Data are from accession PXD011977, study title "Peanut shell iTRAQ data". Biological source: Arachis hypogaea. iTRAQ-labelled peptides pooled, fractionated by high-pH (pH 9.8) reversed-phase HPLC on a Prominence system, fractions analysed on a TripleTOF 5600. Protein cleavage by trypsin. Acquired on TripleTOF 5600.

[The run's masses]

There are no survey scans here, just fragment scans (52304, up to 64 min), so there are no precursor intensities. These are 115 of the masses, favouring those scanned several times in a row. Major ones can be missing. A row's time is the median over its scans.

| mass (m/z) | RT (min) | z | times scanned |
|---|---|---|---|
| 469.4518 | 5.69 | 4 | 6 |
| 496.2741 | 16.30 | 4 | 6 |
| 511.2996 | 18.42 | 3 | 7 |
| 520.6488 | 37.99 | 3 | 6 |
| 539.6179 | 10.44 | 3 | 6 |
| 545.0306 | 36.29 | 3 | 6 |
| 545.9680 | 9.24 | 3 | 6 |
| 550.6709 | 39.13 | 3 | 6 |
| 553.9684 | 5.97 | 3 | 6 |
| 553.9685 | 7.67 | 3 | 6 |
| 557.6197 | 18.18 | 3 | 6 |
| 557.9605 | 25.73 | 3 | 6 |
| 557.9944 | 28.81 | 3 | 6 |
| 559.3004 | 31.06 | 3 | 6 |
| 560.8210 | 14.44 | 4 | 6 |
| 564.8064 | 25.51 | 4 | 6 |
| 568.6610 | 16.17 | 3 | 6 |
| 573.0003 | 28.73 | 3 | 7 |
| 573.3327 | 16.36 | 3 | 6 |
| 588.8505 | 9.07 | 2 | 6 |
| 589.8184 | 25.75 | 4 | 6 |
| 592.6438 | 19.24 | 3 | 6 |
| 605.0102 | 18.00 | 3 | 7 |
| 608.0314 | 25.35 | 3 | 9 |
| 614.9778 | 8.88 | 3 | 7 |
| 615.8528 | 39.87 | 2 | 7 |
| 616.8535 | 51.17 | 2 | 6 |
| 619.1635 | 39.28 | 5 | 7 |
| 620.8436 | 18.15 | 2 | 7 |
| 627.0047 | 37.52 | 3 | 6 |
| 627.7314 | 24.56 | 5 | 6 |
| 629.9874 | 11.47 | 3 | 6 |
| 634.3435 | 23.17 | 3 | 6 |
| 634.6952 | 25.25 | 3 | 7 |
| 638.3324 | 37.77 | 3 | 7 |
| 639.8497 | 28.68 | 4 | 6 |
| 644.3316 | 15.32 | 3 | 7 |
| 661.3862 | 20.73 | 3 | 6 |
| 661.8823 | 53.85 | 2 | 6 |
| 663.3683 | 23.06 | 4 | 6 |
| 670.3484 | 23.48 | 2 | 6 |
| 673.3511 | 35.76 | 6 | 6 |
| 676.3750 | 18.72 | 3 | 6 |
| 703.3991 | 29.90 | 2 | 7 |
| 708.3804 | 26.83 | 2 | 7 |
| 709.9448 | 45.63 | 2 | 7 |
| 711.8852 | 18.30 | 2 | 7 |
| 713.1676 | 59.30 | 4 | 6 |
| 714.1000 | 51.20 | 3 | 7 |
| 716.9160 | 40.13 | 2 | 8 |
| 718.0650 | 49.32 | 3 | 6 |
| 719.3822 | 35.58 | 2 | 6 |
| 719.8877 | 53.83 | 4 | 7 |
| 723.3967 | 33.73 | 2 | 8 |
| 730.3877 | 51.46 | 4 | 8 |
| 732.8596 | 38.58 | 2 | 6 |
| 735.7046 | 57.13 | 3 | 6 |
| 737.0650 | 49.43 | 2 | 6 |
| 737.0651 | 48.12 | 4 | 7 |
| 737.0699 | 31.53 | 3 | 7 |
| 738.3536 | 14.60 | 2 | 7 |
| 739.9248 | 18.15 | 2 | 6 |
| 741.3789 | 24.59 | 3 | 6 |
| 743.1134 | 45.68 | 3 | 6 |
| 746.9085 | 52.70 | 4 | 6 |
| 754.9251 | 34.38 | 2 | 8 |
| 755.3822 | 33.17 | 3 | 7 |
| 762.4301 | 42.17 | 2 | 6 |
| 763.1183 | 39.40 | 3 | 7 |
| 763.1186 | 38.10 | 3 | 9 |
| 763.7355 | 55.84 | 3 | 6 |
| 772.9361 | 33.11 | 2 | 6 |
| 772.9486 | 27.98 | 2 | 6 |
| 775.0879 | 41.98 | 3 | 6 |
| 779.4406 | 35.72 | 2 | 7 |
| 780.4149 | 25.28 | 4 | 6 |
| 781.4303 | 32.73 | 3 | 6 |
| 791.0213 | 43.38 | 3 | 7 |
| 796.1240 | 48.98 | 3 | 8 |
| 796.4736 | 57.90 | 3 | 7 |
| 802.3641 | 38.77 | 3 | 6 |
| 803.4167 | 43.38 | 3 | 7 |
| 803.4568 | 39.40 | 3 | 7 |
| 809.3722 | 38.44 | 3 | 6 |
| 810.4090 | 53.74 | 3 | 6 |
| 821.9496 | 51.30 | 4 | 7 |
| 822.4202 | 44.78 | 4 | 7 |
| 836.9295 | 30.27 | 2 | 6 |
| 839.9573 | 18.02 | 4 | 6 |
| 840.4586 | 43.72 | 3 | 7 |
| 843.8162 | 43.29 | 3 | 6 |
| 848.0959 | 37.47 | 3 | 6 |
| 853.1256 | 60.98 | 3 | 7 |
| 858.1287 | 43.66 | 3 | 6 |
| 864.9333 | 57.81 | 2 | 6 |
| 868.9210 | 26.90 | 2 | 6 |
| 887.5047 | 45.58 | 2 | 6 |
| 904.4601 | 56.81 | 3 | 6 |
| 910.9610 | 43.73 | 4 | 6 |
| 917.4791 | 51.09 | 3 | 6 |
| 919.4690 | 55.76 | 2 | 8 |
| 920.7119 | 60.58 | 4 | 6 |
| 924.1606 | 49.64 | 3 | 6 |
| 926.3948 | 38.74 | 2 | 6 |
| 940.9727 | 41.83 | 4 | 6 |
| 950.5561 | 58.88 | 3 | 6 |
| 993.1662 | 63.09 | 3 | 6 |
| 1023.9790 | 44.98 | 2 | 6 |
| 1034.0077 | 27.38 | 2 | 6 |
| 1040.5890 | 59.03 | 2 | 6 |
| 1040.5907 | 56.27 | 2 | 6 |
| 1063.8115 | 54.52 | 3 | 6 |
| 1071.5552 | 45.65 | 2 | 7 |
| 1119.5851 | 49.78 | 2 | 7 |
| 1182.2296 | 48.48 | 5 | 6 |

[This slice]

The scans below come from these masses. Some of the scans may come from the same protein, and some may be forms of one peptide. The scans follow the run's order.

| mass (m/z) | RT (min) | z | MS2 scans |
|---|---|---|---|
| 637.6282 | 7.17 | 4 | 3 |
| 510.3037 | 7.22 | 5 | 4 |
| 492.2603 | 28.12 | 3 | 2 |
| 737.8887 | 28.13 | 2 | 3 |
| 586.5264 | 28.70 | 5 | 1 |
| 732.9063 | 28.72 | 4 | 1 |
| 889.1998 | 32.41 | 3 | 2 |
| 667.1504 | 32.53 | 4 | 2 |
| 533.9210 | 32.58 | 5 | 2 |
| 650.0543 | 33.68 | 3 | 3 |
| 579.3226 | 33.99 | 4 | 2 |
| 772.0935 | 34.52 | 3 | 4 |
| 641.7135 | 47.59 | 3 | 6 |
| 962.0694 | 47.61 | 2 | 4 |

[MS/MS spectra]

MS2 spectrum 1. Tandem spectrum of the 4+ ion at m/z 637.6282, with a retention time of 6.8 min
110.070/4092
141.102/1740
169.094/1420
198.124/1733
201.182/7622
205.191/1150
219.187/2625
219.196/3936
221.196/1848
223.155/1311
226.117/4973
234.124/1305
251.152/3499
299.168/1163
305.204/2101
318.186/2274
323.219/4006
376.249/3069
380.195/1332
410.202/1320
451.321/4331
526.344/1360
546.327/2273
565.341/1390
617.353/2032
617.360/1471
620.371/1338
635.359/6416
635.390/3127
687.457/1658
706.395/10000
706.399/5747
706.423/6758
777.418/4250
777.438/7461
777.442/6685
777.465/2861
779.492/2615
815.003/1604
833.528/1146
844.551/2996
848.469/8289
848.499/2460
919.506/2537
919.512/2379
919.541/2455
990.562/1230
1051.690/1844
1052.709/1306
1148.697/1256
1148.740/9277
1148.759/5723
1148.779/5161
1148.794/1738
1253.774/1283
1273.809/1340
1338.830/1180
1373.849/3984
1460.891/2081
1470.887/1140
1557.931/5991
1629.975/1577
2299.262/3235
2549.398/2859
Top hit: (+304.21)-ATSAAAAAAPSPQPPAK(+304.21)K(+304.21)
Match confidence: high
Protein: ATP synthase subunit beta (Ahy_A09g042123, A0A444XW77)
Fragment ions: {"848.47": "b7", "777.44": "b6", "635.36": "b4", "1557.93": "y9", "706.40": "b5", "1148.76": "y5", "451.32": "y1", "1373.85": "y7", "376.25": "b1", "779.49": "y9^2", "919.51": "b8", "546.33": "b3-18", "1460.89": "y8", "617.35": "b4-18", "1051.69": "y4", "815.00": "y10^2", "410.20": "int(PSPQ)", "990.56": "b9"}

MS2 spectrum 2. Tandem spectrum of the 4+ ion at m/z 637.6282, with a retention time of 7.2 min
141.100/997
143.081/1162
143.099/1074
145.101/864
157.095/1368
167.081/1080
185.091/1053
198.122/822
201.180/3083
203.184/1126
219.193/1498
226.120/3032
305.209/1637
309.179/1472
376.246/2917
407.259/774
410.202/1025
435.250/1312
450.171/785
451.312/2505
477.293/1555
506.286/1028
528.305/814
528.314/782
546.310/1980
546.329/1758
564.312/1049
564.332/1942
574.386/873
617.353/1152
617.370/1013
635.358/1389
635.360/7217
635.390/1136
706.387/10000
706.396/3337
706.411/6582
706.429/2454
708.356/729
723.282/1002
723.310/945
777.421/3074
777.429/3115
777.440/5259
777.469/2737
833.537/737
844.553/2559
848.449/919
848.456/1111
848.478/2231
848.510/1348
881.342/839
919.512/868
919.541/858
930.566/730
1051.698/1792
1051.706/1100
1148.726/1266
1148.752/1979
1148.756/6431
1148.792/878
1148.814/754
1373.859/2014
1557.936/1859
The same precursor as scan 1 and at about the same time. Shared peaks include that scan's b6, b7, b8, y1, y4, y5, y7 and y9.
Top hit: (+304.21)-ATSAAAAAAPSPQPPAK(+304.21)K(+304.21)
Match confidence: high
Protein: ATP synthase subunit beta (Ahy_A09g042123, A0A444XW77)
Fragment ions: {"635.36": "b4", "706.41": "b5", "1148.76": "y5", "777.44": "b6", "376.25": "b1", "451.31": "y1", "848.48": "b7", "1373.86": "y7", "546.31": "b3-18", "564.33": "b3", "1557.94": "y9", "305.21": "intact tag", "477.29": "b2", "617.35": "b4-18", "1051.71": "y4", "410.20": "int(PSPQ)", "919.51": "b8"}

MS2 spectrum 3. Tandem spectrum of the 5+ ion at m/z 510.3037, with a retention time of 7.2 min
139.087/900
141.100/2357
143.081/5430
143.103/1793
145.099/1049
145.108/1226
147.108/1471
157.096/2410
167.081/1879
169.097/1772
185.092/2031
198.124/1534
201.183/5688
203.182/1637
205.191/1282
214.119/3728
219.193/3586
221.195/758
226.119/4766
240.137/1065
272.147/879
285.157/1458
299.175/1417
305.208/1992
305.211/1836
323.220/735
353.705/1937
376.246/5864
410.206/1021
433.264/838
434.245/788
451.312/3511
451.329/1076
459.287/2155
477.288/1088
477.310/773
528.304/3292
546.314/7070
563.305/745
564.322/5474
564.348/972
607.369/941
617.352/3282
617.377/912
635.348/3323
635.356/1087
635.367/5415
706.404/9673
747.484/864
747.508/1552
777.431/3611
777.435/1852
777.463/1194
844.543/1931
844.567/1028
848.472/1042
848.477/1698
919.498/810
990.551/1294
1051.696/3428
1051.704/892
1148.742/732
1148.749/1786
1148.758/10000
Same neutral mass as scan 1, in a different charge state and at about the same time. The peaks in common include that scan's b5, b6, b7, b8, b9, y1, y4 and y5.
Top hit: (+304.21)-ATSAAAAAAPSPQPPAK(+304.21)K(+304.21)
Match confidence: high
Protein: ATP synthase subunit beta (Ahy_A09g042123, A0A444XW77)
Fragment ions: {"1148.76": "y5", "706.40": "b5", "546.31": "b3-18", "376.25": "b1", "564.32": "b3", "143.08": "int(AA)", "635.37": "b4", "226.12": "int(PQ)", "214.12": "int(AAA)", "451.31": "y1", "617.35": "b4-18", "157.10": "int(PS-28)", "141.10": "int(AP-28)", "459.29": "b2-18", "185.09": "int(PS)", "167.08": "int(PS-18)", "777.44": "b6", "305.21": "intact tag", "169.10": "int(AP)", "848.48": "b7", "198.12": "int(PQ-28)", "285.16": "int(AAAA)", "990.55": "b9", "477.29": "b2", "607.37": "a4", "1051.70": "y4", "919.50": "b8"}

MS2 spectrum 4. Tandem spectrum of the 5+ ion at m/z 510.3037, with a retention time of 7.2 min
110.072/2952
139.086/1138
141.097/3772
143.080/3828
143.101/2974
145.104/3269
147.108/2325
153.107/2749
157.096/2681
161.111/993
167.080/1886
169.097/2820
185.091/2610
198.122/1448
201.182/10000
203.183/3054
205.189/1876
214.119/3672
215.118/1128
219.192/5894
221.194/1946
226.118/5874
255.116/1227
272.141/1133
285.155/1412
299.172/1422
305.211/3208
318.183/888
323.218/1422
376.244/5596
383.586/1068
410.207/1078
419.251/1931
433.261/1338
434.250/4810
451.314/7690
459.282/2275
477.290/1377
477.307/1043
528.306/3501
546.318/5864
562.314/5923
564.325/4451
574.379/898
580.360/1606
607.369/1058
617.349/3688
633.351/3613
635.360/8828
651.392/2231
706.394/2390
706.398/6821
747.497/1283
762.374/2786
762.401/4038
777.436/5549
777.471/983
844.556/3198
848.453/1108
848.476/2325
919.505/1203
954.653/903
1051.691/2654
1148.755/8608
The same precursor as scan 3 and at about the same time. Recurring here: that scan's b4, b5, b6, b7, b8, y1, y4 and y5.
Top hit: (+304.21)-ATSAAAAAAPSPQPPAK(+304.21)K(+304.21)
Match confidence: high
Protein: ATP synthase subunit beta (Ahy_A09g042123, A0A444XW77)
Fragment ions: {"635.36": "b4", "1148.76": "y5", "451.31": "y1", "706.40": "b5", "546.32": "b3-18", "376.24": "b1", "777.44": "b6", "564.33": "b3", "617.35": "b4-18", "214.12": "int(AAA)", "305.21": "intact tag", "1051.69": "y4", "848.48": "b7", "459.28": "b2-18", "285.16": "int(AAAA)", "477.29": "b2", "919.51": "b8", "383.59": "y5^3", "607.37": "a4", "954.65": "y3"}

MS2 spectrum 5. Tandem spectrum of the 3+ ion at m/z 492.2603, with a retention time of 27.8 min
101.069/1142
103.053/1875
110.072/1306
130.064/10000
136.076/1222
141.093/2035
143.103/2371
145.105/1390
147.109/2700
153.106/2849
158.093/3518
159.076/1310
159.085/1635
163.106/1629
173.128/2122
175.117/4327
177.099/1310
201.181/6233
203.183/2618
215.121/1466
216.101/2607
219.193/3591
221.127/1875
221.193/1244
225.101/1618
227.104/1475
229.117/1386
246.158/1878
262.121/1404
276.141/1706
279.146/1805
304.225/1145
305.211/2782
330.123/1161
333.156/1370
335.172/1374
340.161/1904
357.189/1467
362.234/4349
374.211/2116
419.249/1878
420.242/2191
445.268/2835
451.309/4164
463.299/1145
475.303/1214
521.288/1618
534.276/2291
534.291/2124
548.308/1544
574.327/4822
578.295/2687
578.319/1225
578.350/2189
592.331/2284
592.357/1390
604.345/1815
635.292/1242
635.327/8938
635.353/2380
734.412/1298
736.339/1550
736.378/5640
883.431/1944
Top hit: (+304.21)-WTFTGGFQAR
Match confidence: high
Protein: Pyruvate kinase (Ahy_B02g059973, A0A445AHK9)
Fragment ions: {"635.33": "y6", "736.38": "y7", "574.33": "b2-18", "175.12": "y1", "158.09": "y1-17", "305.21": "intact tag", "578.30": "y5", "592.33": "b2", "374.21": "y3", "883.43": "y8", "246.16": "y2", "521.29": "y4", "357.19": "y3-17", "463.30": "a1", "101.07": "imm(Q)"}

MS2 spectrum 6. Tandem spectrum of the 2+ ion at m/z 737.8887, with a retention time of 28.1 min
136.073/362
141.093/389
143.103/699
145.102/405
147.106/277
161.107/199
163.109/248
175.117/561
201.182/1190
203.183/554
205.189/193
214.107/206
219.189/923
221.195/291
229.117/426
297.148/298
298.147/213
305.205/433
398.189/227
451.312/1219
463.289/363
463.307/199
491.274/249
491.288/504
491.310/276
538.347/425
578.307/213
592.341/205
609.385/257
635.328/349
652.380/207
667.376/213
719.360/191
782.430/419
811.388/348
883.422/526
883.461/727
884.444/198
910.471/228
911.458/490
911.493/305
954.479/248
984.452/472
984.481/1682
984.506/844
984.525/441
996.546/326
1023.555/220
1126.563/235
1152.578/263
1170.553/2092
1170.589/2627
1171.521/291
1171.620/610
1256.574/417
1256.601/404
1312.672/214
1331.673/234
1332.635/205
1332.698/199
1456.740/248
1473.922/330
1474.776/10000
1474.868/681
The same neutral mass as scan 5, at another charge and at about the same time. The peaks in common include that scan's b2, y1, y5 and y6.
Top hit: (+304.21)-WTFTGGFQAR
Match confidence: fairly high
Protein: Pyruvate kinase (Ahy_B02g059973, A0A445AHK9)
Fragment ions: {"1474.78": "precursor", "984.48": "y9", "175.12": "y1", "491.29": "b1", "463.29": "a1", "635.33": "y6", "578.31": "y5", "592.34": "b2", "719.36": "y7-17"}

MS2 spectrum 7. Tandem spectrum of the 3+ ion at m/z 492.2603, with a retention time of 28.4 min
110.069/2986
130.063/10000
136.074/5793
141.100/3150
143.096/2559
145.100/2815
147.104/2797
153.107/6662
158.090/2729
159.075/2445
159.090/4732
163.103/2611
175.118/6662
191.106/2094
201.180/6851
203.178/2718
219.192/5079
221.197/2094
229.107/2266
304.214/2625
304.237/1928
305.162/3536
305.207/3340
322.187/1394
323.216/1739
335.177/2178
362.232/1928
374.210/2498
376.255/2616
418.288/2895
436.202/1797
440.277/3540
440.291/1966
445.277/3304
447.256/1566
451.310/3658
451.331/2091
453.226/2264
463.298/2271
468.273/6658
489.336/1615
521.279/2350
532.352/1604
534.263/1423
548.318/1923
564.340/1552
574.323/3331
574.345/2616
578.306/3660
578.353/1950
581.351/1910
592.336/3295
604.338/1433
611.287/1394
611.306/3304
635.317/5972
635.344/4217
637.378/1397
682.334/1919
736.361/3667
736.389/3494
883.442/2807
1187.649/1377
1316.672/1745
Same precursor as scan 5. Shared peaks include that scan's b2, y1, y3, y4, y5, y6, y7 and y8.
Top hit: (+304.21)-WTFTGGFQAR
Match confidence: high
Protein: Pyruvate kinase (Ahy_B02g059973, A0A445AHK9)
Fragment ions: {"175.12": "y1", "635.32": "y6", "159.09": "imm(W)", "736.36": "y7", "578.31": "y5", "574.32": "b2-18", "592.34": "b2", "883.44": "y8", "158.09": "y1-17", "374.21": "y3", "521.28": "y4", "463.30": "a1", "564.34": "a2"}

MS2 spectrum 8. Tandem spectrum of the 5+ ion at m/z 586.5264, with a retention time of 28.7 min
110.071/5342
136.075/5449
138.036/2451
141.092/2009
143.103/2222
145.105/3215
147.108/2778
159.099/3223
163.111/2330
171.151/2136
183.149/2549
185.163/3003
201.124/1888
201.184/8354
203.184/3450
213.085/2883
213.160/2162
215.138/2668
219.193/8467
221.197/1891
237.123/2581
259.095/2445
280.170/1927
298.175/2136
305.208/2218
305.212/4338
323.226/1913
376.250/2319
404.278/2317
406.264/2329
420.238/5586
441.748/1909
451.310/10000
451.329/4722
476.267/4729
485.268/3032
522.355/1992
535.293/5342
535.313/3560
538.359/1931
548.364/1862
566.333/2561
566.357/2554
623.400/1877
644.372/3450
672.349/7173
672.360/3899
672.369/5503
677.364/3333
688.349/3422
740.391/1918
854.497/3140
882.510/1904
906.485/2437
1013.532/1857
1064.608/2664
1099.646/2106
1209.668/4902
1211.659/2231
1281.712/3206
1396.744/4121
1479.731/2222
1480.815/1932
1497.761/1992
Top hit: (+304.21)-TEHPISLQADTLVVLTPDQDK(+304.21)
Match confidence: high
Protein: Pyruvate kinase (Ahy_B02g059973, A0A445AHK9)
Fragment ions: {"451.31": "y1", "110.07": "imm(H)", "535.29": "b2", "476.27": "b6-18^2", "305.21": "intact tag", "1396.74": "b10", "672.36": "b3", "644.37": "a3", "677.36": "y3-17", "1281.71": "b9", "854.50": "a5", "485.27": "b6^2", "1064.61": "b7-18", "906.49": "y5", "406.26": "b1", "298.18": "int(PIS)", "1497.76": "b11", "740.39": "b11-18^2", "441.75": "b5^2", "882.51": "b5"}

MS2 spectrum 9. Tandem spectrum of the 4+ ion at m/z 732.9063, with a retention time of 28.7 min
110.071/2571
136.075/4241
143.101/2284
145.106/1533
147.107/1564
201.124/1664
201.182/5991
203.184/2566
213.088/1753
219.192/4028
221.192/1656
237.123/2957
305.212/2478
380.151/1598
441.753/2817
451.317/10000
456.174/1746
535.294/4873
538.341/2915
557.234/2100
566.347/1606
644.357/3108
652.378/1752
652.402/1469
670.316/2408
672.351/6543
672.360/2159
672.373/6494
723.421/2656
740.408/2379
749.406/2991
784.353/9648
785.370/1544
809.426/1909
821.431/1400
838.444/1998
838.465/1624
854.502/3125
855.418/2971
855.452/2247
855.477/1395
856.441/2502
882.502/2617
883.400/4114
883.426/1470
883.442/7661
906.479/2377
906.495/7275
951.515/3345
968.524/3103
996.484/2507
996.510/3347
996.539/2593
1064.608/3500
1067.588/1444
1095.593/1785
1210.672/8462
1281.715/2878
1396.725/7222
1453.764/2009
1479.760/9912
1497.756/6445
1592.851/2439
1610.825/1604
The same neutral mass as scan 8, in a different charge state and at about the same time. Shared peaks include that scan's b3, b5, b5^2, b9, b10, b11, y1 and y5.
Top hit: (+304.21)-TEHPISLQADTLVVLTPDQDK(+304.21)
Match confidence: high
Protein: Pyruvate kinase (Ahy_B02g059973, A0A445AHK9)
Fragment ions: {"451.32": "y1", "1479.76": "b11-18", "1210.67": "b8", "1396.73": "b10", "1497.76": "b11", "535.29": "b2", "1064.61": "b7-18", "951.52": "b6-18", "854.50": "a5", "644.36": "a3", "749.41": "b11^2", "1281.72": "b9", "441.75": "b5^2", "882.50": "b5", "110.07": "imm(H)", "305.21": "intact tag", "1592.85": "b12-18", "906.48": "y5", "672.36": "b3", "809.43": "y4", "456.17": "int(PDQD)", "566.35": "y2", "855.48": "b13^2"}

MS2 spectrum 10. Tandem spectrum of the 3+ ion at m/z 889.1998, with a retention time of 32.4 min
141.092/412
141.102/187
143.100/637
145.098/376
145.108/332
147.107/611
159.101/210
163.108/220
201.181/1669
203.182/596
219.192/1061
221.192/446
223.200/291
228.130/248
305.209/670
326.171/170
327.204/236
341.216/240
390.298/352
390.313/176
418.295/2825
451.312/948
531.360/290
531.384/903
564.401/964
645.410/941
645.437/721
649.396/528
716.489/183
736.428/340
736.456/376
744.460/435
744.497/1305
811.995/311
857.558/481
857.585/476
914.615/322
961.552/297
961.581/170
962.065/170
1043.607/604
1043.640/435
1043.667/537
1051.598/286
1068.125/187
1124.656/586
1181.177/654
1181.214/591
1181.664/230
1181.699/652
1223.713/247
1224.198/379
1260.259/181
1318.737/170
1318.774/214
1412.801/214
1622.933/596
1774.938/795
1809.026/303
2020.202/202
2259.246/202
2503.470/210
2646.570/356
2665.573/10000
Top hit: (+304.21)-IINVIGEPIDEK(+304.21)GDLK(+304.21)
Match confidence: high
Protein: ATP synthase subunit beta (Ahy_A09g042123, A0A444XW77)
Fragment ions: {"418.30": "b1", "744.50": "b4", "564.40": "y2", "451.31": "y1", "531.38": "b2", "1622.93": "y9", "1124.66": "y15^2", "649.40": "y6^2", "857.59": "b5", "1043.64": "b7", "736.46": "y4", "390.30": "a1", "914.62": "b6", "812.00": "y9^2", "1809.03": "y11", "961.55": "y12^2", "1051.60": "b14^2", "327.20": "int(INV)", "1412.80": "y7", "1068.13": "y14^2", "326.17": "int(PID)"}

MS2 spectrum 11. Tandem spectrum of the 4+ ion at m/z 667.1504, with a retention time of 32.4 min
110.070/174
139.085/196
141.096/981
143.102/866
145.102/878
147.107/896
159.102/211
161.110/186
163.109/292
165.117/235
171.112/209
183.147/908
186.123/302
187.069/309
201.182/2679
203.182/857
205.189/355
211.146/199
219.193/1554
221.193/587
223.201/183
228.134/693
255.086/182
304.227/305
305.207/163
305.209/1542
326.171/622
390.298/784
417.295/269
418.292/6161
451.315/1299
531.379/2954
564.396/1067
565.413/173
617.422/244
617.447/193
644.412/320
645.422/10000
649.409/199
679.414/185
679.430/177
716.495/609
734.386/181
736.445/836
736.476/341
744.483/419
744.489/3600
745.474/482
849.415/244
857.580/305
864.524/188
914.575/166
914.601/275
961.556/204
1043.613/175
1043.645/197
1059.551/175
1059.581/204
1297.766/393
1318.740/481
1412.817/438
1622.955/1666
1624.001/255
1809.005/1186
Same neutral mass as scan 10, at another charge and at about the same time. Shared peaks include scan 10's y1, y2, y4, y6^2, y7, y9, y11 and y12^2.
Top hit: (+304.21)-IINVIGEPIDEK(+304.21)GDLK(+304.21)
Match confidence: high
Protein: ATP synthase subunit beta (Ahy_A09g042123, A0A444XW77)
Fragment ions: {"645.42": "b3", "418.29": "b1", "744.49": "b4", "531.38": "b2", "1622.96": "y9", "305.21": "intact tag", "451.32": "y1", "1809.01": "y11", "564.40": "y2", "736.45": "y4", "390.30": "a1", "228.13": "int(IN)", "326.17": "int(PID)", "716.50": "a4", "1412.82": "y7", "187.07": "int(GE)", "857.58": "b5", "914.60": "b6", "617.42": "a3", "171.11": "int(IG)", "1059.58": "y14-17^2", "961.56": "y12^2", "649.41": "y6^2", "1043.65": "b7", "679.43": "y3"}

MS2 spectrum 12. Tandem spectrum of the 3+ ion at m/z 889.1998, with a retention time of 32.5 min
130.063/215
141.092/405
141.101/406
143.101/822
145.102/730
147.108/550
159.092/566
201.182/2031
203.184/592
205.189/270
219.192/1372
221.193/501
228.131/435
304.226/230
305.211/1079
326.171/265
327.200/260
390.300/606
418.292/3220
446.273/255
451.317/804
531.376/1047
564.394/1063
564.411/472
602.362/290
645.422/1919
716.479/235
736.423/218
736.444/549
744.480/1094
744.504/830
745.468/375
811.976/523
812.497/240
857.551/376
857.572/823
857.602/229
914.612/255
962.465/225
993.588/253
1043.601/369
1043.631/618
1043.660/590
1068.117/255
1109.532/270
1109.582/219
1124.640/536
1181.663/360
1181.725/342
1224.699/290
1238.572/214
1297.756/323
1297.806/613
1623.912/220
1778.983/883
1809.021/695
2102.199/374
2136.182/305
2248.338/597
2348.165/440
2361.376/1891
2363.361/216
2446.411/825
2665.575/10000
The same precursor as scan 10 and at about the same time. Shared peaks include that scan's b6, b7, y1, y2, y4, y11, y14^2 and y15^2.
Top hit: (+304.21)-IINVIGEPIDEK(+304.21)GDLK(+304.21)
Match confidence: high
Protein: ATP synthase subunit beta (Ahy_A09g042123, A0A444XW77)
Fragment ions: {"2665.58": "precursor", "418.29": "b1", "645.42": "b3", "305.21": "intact tag", "564.39": "y2", "531.38": "b2", "744.50": "b4", "857.57": "b5", "451.32": "y1", "1809.02": "y11", "1043.63": "b7", "1297.81": "y6", "390.30": "a1", "2248.34": "y15", "736.44": "y4", "1124.64": "y15^2", "811.98": "y9^2", "2102.20": "b14", "326.17": "int(PID)", "327.20": "int(INV)", "914.61": "b6", "1068.12": "y14^2"}

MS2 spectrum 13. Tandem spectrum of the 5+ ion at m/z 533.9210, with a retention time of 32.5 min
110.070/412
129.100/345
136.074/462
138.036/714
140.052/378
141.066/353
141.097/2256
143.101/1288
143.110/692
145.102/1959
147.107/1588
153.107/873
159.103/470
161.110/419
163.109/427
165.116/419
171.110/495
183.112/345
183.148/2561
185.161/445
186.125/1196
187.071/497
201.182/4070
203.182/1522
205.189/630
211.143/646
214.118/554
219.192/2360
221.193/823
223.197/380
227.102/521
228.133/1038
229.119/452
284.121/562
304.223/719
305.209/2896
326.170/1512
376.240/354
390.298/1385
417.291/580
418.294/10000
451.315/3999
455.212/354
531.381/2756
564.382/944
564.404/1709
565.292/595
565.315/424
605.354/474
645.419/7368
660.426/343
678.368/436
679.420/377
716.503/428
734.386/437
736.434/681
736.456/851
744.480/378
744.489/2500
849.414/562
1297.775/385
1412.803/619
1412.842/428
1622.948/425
Same neutral mass as scan 11, at another charge and at about the same time. Shared peaks include that scan's b3, b4, y1, y2, y3, y4, y7 and y9.
Top hit: (+304.21)-IINVIGEPIDEK(+304.21)GDLK(+304.21)
Match confidence: high
Protein: ATP synthase subunit beta (Ahy_A09g042123, A0A444XW77)
Fragment ions: {"418.29": "b1", "645.42": "b3", "451.32": "y1", "305.21": "intact tag", "531.38": "b2", "183.15": "int(PI-28)", "744.49": "b4", "564.40": "y2", "326.17": "int(PID)", "390.30": "a1", "186.13": "int(NV-28)", "228.13": "int(IN)", "736.46": "y4", "211.14": "int(PI)", "1412.80": "y7", "284.12": "int(GEP)", "214.12": "int(NV)", "227.10": "int(EP)", "187.07": "int(GE)", "171.11": "int(IG)", "605.35": "int(K(+304.21)GD)", "229.12": "int(ID)", "1622.95": "y9", "1297.78": "y6", "679.42": "y3", "455.21": "int(EPID)"}

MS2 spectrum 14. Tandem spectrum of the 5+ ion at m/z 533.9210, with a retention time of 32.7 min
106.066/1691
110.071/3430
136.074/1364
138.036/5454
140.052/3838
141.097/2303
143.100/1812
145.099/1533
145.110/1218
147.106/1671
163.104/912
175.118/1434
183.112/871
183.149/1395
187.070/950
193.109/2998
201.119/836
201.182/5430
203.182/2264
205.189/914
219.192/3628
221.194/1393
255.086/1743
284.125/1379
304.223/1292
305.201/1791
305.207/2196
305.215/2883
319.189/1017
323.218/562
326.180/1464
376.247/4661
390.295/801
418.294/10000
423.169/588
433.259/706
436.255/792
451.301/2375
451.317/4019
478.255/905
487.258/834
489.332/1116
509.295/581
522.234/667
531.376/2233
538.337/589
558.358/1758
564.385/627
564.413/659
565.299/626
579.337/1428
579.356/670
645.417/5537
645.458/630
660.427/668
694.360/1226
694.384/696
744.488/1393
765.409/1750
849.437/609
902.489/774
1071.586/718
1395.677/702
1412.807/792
The same precursor as scan 13 and at about the same time. Recurring here: scan 13's b1, b2, b3, b4, y1, y2 and y7.
Top hit: (+304.21)-IINVIGEPIDEK(+304.21)GDLK(+304.21)
Match confidence: fairly high
Protein: ATP synthase subunit beta (Ahy_A09g042123, A0A444XW77)
Fragment ions: {"418.29": "b1", "645.42": "b3", "451.32": "y1", "531.38": "b2", "744.49": "b4", "284.13": "int(GEP)", "390.30": "a1", "1412.81": "y7", "433.26": "y6^3", "564.41": "y2", "509.30": "y8^3"}

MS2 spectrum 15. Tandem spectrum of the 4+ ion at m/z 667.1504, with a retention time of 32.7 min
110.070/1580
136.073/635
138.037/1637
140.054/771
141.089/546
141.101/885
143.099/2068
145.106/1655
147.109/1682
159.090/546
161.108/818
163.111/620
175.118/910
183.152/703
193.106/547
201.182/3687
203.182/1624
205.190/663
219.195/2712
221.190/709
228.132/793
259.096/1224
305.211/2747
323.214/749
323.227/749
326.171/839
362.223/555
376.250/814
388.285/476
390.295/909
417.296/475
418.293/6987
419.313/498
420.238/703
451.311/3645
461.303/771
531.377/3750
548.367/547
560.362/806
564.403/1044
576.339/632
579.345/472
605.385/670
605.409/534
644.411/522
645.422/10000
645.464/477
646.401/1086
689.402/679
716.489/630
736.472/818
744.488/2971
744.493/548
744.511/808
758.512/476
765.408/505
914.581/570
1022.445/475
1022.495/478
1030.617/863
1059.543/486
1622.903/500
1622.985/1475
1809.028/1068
The same precursor as scan 11 and at about the same time. Shared peaks include scan 11's b2, b3, b4, b6, y1, y2, y9 and y11.
Top hit: (+304.21)-IINVIGEPIDEK(+304.21)GDLK(+304.21)
Match confidence: high
Protein: ATP synthase subunit beta (Ahy_A09g042123, A0A444XW77)
Fragment ions: {"645.42": "b3", "418.29": "b1", "531.38": "b2", "451.31": "y1", "305.21": "intact tag", "1622.99": "y9", "1809.03": "y11", "564.40": "y2", "390.30": "a1", "326.17": "int(PID)", "914.58": "b6", "744.49": "b4"}

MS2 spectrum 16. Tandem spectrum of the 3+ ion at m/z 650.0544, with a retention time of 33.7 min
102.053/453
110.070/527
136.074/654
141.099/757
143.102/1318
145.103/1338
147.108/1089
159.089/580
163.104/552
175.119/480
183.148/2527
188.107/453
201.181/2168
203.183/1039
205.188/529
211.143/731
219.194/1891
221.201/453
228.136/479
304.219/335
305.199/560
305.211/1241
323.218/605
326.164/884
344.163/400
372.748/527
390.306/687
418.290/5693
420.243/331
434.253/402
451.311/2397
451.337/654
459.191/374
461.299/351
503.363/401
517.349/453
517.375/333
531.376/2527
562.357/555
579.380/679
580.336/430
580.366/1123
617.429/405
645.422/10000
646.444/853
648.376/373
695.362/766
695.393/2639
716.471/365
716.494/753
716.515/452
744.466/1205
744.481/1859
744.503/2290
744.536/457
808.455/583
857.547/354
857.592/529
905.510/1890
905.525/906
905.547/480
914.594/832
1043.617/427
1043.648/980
Against scan 13, the neutral mass is about 717.43 Da lighter. Shared peaks include that scan's b1, b2, b3, b4 and y1. Moved by the same mass: scan 13's y7 to 695.39 (y3 here), y9 to 905.53 (y5 here).
Top hit: (+304.21)-IINVIGEPIDEK(+304.21)
Match confidence: high
Protein: ATP synthase subunit beta (Ahy_A09g042123, A0A444XW77)
Fragment ions: {"645.42": "b3", "418.29": "b1", "695.39": "y3", "183.15": "int(PI-28)", "531.38": "b2", "451.31": "y1", "744.50": "b4", "305.21": "intact tag", "580.37": "y2", "1043.65": "b7", "905.53": "y5", "914.59": "b6", "716.49": "a4", "211.14": "int(PI)", "390.31": "a1", "562.36": "y2-18", "857.59": "b5", "228.14": "int(IN)", "102.05": "imm(E)", "617.43": "a3"}

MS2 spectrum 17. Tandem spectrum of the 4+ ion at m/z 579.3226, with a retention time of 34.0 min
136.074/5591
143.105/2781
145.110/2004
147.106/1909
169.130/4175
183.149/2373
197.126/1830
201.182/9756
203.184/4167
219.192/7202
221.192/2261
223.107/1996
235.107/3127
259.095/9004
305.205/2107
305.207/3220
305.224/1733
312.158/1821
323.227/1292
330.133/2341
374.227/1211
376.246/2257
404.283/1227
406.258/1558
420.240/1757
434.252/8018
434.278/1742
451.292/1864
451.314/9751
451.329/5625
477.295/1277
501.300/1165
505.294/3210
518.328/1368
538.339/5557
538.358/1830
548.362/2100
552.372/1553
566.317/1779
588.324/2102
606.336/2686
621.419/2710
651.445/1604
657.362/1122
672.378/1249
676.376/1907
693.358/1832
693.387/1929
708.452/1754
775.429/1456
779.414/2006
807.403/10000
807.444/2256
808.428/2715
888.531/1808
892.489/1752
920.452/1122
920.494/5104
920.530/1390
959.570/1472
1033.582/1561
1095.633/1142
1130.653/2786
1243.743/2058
Top hit: (+304.21)-EATSNLLPVN(+0.98)FN(+0.98)GLSK(+304.21)
Match confidence: medium
Close rivals: (+304.21)-EATSNLLPVNFN(+0.98)GLSK(+304.21) as its M+1 isotope, very low
Deamidation and a 13C precursor both add about 1 Da.
Protein: Pyruvate kinase (Ahy_B02g059973, A0A445AHK9)
Fragment ions (best match): {"807.40": "b5", "451.31": "y1", "434.25": "b1", "920.49": "b6", "505.29": "b2", "1130.65": "b8", "606.34": "b3", "588.32": "b3-18", "779.41": "a5", "693.36": "b4", "538.36": "y2", "708.45": "y4", "651.45": "y3", "1033.58": "b7", "406.26": "a1", "477.30": "a2"}

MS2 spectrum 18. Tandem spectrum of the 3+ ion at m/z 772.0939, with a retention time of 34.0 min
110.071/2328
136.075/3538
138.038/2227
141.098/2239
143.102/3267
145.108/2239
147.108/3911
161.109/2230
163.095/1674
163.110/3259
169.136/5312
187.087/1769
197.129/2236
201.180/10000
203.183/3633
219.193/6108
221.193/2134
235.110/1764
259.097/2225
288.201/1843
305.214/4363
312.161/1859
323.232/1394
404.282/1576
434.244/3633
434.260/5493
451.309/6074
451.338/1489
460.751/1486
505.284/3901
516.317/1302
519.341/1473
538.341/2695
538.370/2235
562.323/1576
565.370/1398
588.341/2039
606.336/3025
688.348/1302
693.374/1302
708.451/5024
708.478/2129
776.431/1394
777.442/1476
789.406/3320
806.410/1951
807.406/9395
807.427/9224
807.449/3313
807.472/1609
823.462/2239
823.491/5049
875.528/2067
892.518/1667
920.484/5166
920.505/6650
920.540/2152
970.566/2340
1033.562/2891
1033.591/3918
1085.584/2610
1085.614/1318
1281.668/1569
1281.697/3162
Top hit: (+304.21)-EATSNLLPVN(+0.98)FN(+0.98)GLSK(+304.21)
Match confidence: high
Protein: Pyruvate kinase (Ahy_B02g059973, A0A445AHK9)
Fragment ions: {"807.41": "b5", "920.51": "b6", "451.31": "y1", "434.26": "b1", "823.49": "y5", "708.45": "y4", "305.21": "intact tag", "1033.59": "b7", "505.28": "b2", "789.41": "b5-18", "1281.70": "y9", "606.34": "b3", "538.34": "y2", "1085.58": "y7", "970.57": "y6", "588.34": "b3-18", "693.37": "b4"}

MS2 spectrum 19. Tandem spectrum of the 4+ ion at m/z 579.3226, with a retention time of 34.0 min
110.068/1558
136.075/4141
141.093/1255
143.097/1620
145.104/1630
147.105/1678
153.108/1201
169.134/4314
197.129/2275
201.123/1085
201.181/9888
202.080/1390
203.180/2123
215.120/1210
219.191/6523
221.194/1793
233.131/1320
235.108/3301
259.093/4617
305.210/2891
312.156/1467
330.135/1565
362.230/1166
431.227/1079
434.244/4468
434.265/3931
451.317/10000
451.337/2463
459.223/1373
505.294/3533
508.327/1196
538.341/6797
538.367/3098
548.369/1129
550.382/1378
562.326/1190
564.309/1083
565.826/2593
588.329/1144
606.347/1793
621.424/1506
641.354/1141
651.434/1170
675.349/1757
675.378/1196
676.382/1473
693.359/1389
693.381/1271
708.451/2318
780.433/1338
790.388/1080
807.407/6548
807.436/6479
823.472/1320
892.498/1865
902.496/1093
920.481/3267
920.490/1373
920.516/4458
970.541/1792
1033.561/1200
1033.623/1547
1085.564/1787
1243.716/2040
The same neutral mass as scan 18, at another charge and at about the same time. The peaks in common include that scan's b4, b5, b6, y1, y2, y4, y5 and y7.
Top hit: (+304.21)-EATSNLLPVN(+0.98)FN(+0.98)GLSK(+304.21)
Match confidence: fairly high
Protein: Pyruvate kinase (Ahy_B02g059973, A0A445AHK9)
Fragment ions: {"451.32": "y1", "538.34": "y2", "807.41": "b5", "434.24": "b1", "505.29": "b2", "305.21": "intact tag", "708.45": "y4", "892.50": "a6", "606.35": "b3", "970.54": "y6", "1085.56": "y7", "675.35": "b4-18", "312.16": "int(PVN(+0.98))", "459.22": "int(PVN(+0.98)F)", "920.49": "b6", "823.47": "y5", "693.38": "b4", "1033.56": "b7", "651.43": "y3", "588.33": "b3-18", "641.35": "y9^2", "902.50": "b6-18", "790.39": "b5-17"}

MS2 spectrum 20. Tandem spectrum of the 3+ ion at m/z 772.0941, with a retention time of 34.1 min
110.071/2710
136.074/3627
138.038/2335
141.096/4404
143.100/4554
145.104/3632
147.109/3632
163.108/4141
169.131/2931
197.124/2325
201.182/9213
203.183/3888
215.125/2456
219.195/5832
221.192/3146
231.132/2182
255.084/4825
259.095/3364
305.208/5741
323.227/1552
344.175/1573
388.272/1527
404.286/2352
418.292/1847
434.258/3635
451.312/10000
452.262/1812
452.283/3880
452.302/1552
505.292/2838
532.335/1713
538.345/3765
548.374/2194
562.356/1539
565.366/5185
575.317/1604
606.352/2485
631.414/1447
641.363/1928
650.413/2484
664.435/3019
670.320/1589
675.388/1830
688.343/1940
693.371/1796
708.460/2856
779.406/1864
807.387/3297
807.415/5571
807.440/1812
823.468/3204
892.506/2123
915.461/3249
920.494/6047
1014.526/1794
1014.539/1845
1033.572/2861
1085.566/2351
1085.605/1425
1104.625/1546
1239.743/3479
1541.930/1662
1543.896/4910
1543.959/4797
Same precursor as scan 18 and at about the same time. Recurring here: scan 18's b4, b5, b6, b7, y1, y2, y4 and y7.
Top hit: (+304.21)-EATSNLLPVN(+0.98)FN(+0.98)GLSK(+304.21)
Match confidence: fairly high
Protein: Pyruvate kinase (Ahy_B02g059973, A0A445AHK9)
Fragment ions: {"451.31": "y1", "920.49": "b6", "807.42": "b5", "538.35": "y2", "434.26": "b1", "823.47": "y5", "1033.57": "b7", "708.46": "y4", "505.29": "b2", "606.35": "b3", "1085.57": "y7", "892.51": "a6", "641.36": "y9^2", "693.37": "b4"}

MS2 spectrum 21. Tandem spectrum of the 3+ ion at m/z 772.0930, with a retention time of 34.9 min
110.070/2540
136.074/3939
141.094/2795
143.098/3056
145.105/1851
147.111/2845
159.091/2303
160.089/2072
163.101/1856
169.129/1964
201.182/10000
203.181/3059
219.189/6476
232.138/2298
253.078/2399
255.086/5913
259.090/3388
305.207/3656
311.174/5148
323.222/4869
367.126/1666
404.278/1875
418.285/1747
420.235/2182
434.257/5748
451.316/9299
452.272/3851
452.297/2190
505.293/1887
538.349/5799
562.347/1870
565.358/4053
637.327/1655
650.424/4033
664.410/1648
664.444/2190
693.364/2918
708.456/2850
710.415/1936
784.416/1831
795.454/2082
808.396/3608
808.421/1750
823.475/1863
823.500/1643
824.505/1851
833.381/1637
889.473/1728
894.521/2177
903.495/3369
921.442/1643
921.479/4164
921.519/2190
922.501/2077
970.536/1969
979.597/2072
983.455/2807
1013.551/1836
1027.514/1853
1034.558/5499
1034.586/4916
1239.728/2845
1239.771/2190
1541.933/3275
The same precursor as scan 18. A modification may sit on another residue here, which would move the fragments between the two sites. The peaks in common include that scan's b1, b2, b4, y1, y2, y4 and y5.
Top hit: (+304.21)-EATSN(+0.98)LLPVNFN(+0.98)GLSK(+304.21)
Match confidence: high
Protein: Pyruvate kinase (Ahy_B02g059973, A0A445AHK9)
Fragment ions: {"451.32": "y1", "538.35": "y2", "434.26": "b1", "1034.56": "b7", "921.48": "b6", "808.40": "b5", "693.36": "b4", "708.46": "y4", "970.54": "y6", "505.29": "b2", "823.48": "y5"}

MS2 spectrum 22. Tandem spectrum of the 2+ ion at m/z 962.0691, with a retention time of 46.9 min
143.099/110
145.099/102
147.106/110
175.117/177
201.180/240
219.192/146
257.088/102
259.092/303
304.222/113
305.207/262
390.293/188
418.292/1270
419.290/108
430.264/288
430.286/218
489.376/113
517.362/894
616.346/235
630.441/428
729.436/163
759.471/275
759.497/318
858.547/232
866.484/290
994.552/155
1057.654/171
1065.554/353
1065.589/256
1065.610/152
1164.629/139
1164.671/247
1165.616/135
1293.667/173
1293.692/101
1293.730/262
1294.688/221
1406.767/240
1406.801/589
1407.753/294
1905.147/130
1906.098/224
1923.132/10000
Top hit: (+304.21)-LVLEVAQHLGEGVVR
Match confidence: high
Protein: ATP synthase subunit beta (Ahy_A09g042123, A0A444XW77)
Fragment ions: {"1923.13": "precursor", "418.29": "b1", "517.36": "b2", "630.44": "b3", "759.50": "b4", "866.48": "y8", "1065.59": "y10", "1406.77": "y13", "616.35": "y6", "858.55": "b5", "175.12": "y1", "1057.65": "b7", "729.44": "y7", "994.55": "y9", "1164.63": "y11", "489.38": "a2", "1293.69": "y12"}

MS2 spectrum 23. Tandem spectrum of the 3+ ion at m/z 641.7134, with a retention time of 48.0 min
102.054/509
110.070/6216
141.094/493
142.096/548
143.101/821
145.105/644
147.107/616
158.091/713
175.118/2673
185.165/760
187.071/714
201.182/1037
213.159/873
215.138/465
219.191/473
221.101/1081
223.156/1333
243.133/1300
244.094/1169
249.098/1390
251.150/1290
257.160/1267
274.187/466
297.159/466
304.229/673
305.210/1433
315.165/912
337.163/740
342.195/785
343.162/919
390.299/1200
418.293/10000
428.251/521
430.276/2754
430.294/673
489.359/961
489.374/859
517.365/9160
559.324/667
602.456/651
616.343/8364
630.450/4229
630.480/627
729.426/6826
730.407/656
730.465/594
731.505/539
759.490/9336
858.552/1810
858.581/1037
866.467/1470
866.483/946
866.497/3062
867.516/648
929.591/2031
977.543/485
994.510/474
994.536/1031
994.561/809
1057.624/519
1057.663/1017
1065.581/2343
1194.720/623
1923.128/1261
Same neutral mass as scan 22, in a different charge state. Shared peaks include scan 22's b5, b7, y1, y6, y7, y8, y9 and y10.
Top hit: (+304.21)-LVLEVAQHLGEGVVR
Match confidence: high
Protein: ATP synthase subunit beta (Ahy_A09g042123, A0A444XW77)
Fragment ions: {"418.29": "b1", "759.49": "b4", "517.37": "b2", "616.34": "y6", "729.43": "y7", "110.07": "imm(H)", "630.45": "b3", "866.50": "b14-17^2", "430.28": "y4", "175.12": "y1", "1065.58": "y10", "929.59": "b6", "858.55": "b5", "305.21": "intact tag", "223.16": "int(HL-28)", "243.13": "int(LE)", "251.15": "int(HL)", "257.16": "y2-17", "1923.13": "precursor", "390.30": "a1", "244.09": "int(GEG)", "994.54": "y9", "1057.66": "b7", "866.48": "y8", "343.16": "int(GEGV)", "213.16": "int(VL)", "489.37": "a2", "185.17": "int(VL-28)", "337.16": "int(AQH)", "187.07": "int(GE)", "158.09": "y1-17", "559.32": "y5", "602.46": "a3", "1194.72": "b8", "102.05": "imm(E)", "274.19": "y2", "215.14": "int(LE-28)"}

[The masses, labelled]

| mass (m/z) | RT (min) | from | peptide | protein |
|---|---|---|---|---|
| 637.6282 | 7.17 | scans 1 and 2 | (+304.21)-ATSAAAAAAPSPQPPAK(+304.21)K(+304.21) | ATP synthase subunit beta (A0A444XW77) |
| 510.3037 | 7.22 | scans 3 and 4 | (+304.21)-ATSAAAAAAPSPQPPAK(+304.21)K(+304.21) | ATP synthase subunit beta (A0A444XW77) |
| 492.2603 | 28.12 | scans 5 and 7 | (+304.21)-WTFTGGFQAR | Pyruvate kinase (A0A445AHK9) |
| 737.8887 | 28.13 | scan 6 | (+304.21)-WTFTGGFQAR | Pyruvate kinase (A0A445AHK9) |
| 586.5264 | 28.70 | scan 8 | (+304.21)-TEHPISLQADTLVVLTPDQDK(+304.21) | Pyruvate kinase (A0A445AHK9) |
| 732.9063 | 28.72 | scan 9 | (+304.21)-TEHPISLQADTLVVLTPDQDK(+304.21) | Pyruvate kinase (A0A445AHK9) |
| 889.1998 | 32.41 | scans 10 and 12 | (+304.21)-IINVIGEPIDEK(+304.21)GDLK(+304.21) | ATP synthase subunit beta (A0A444XW77) |
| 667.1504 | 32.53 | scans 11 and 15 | (+304.21)-IINVIGEPIDEK(+304.21)GDLK(+304.21) | ATP synthase subunit beta (A0A444XW77) |
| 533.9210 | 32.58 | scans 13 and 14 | (+304.21)-IINVIGEPIDEK(+304.21)GDLK(+304.21) | ATP synthase subunit beta (A0A444XW77) |
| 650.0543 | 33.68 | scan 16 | (+304.21)-IINVIGEPIDEK(+304.21) | ATP synthase subunit beta (A0A444XW77) |
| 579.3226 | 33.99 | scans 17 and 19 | (+304.21)-EATSNLLPVN(+0.98)FN(+0.98)GLSK(+304.21) | Pyruvate kinase (A0A445AHK9) |
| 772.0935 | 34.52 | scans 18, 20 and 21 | (+304.21)-EATSN(+0.98)LLPVNFN(+0.98)GLSK(+304.21) | Pyruvate kinase (A0A445AHK9) |
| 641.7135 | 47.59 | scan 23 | (+304.21)-LVLEVAQHLGEGVVR | ATP synthase subunit beta (A0A444XW77) |
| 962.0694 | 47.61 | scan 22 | (+304.21)-LVLEVAQHLGEGVVR | ATP synthase subunit beta (A0A444XW77) |

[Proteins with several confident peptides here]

- Scans 1, 2, 3, 4, 10, 11, 12, 13, 14, 15, 16, 22 and 23: 4 peptides of ATP synthase subunit beta (Ahy_A09g042123, A0A444XW77). These scans cover residues 54-71, 124-138 and 173-188 of its 560 residues.
- Scans 5, 6, 7, 8, 9, 17, 18, 19, 20 and 21: 3 peptides of Pyruvate kinase (Ahy_B02g059973, A0A445AHK9). These scans cover residues 104-140 and 486-495 of its 563 residues.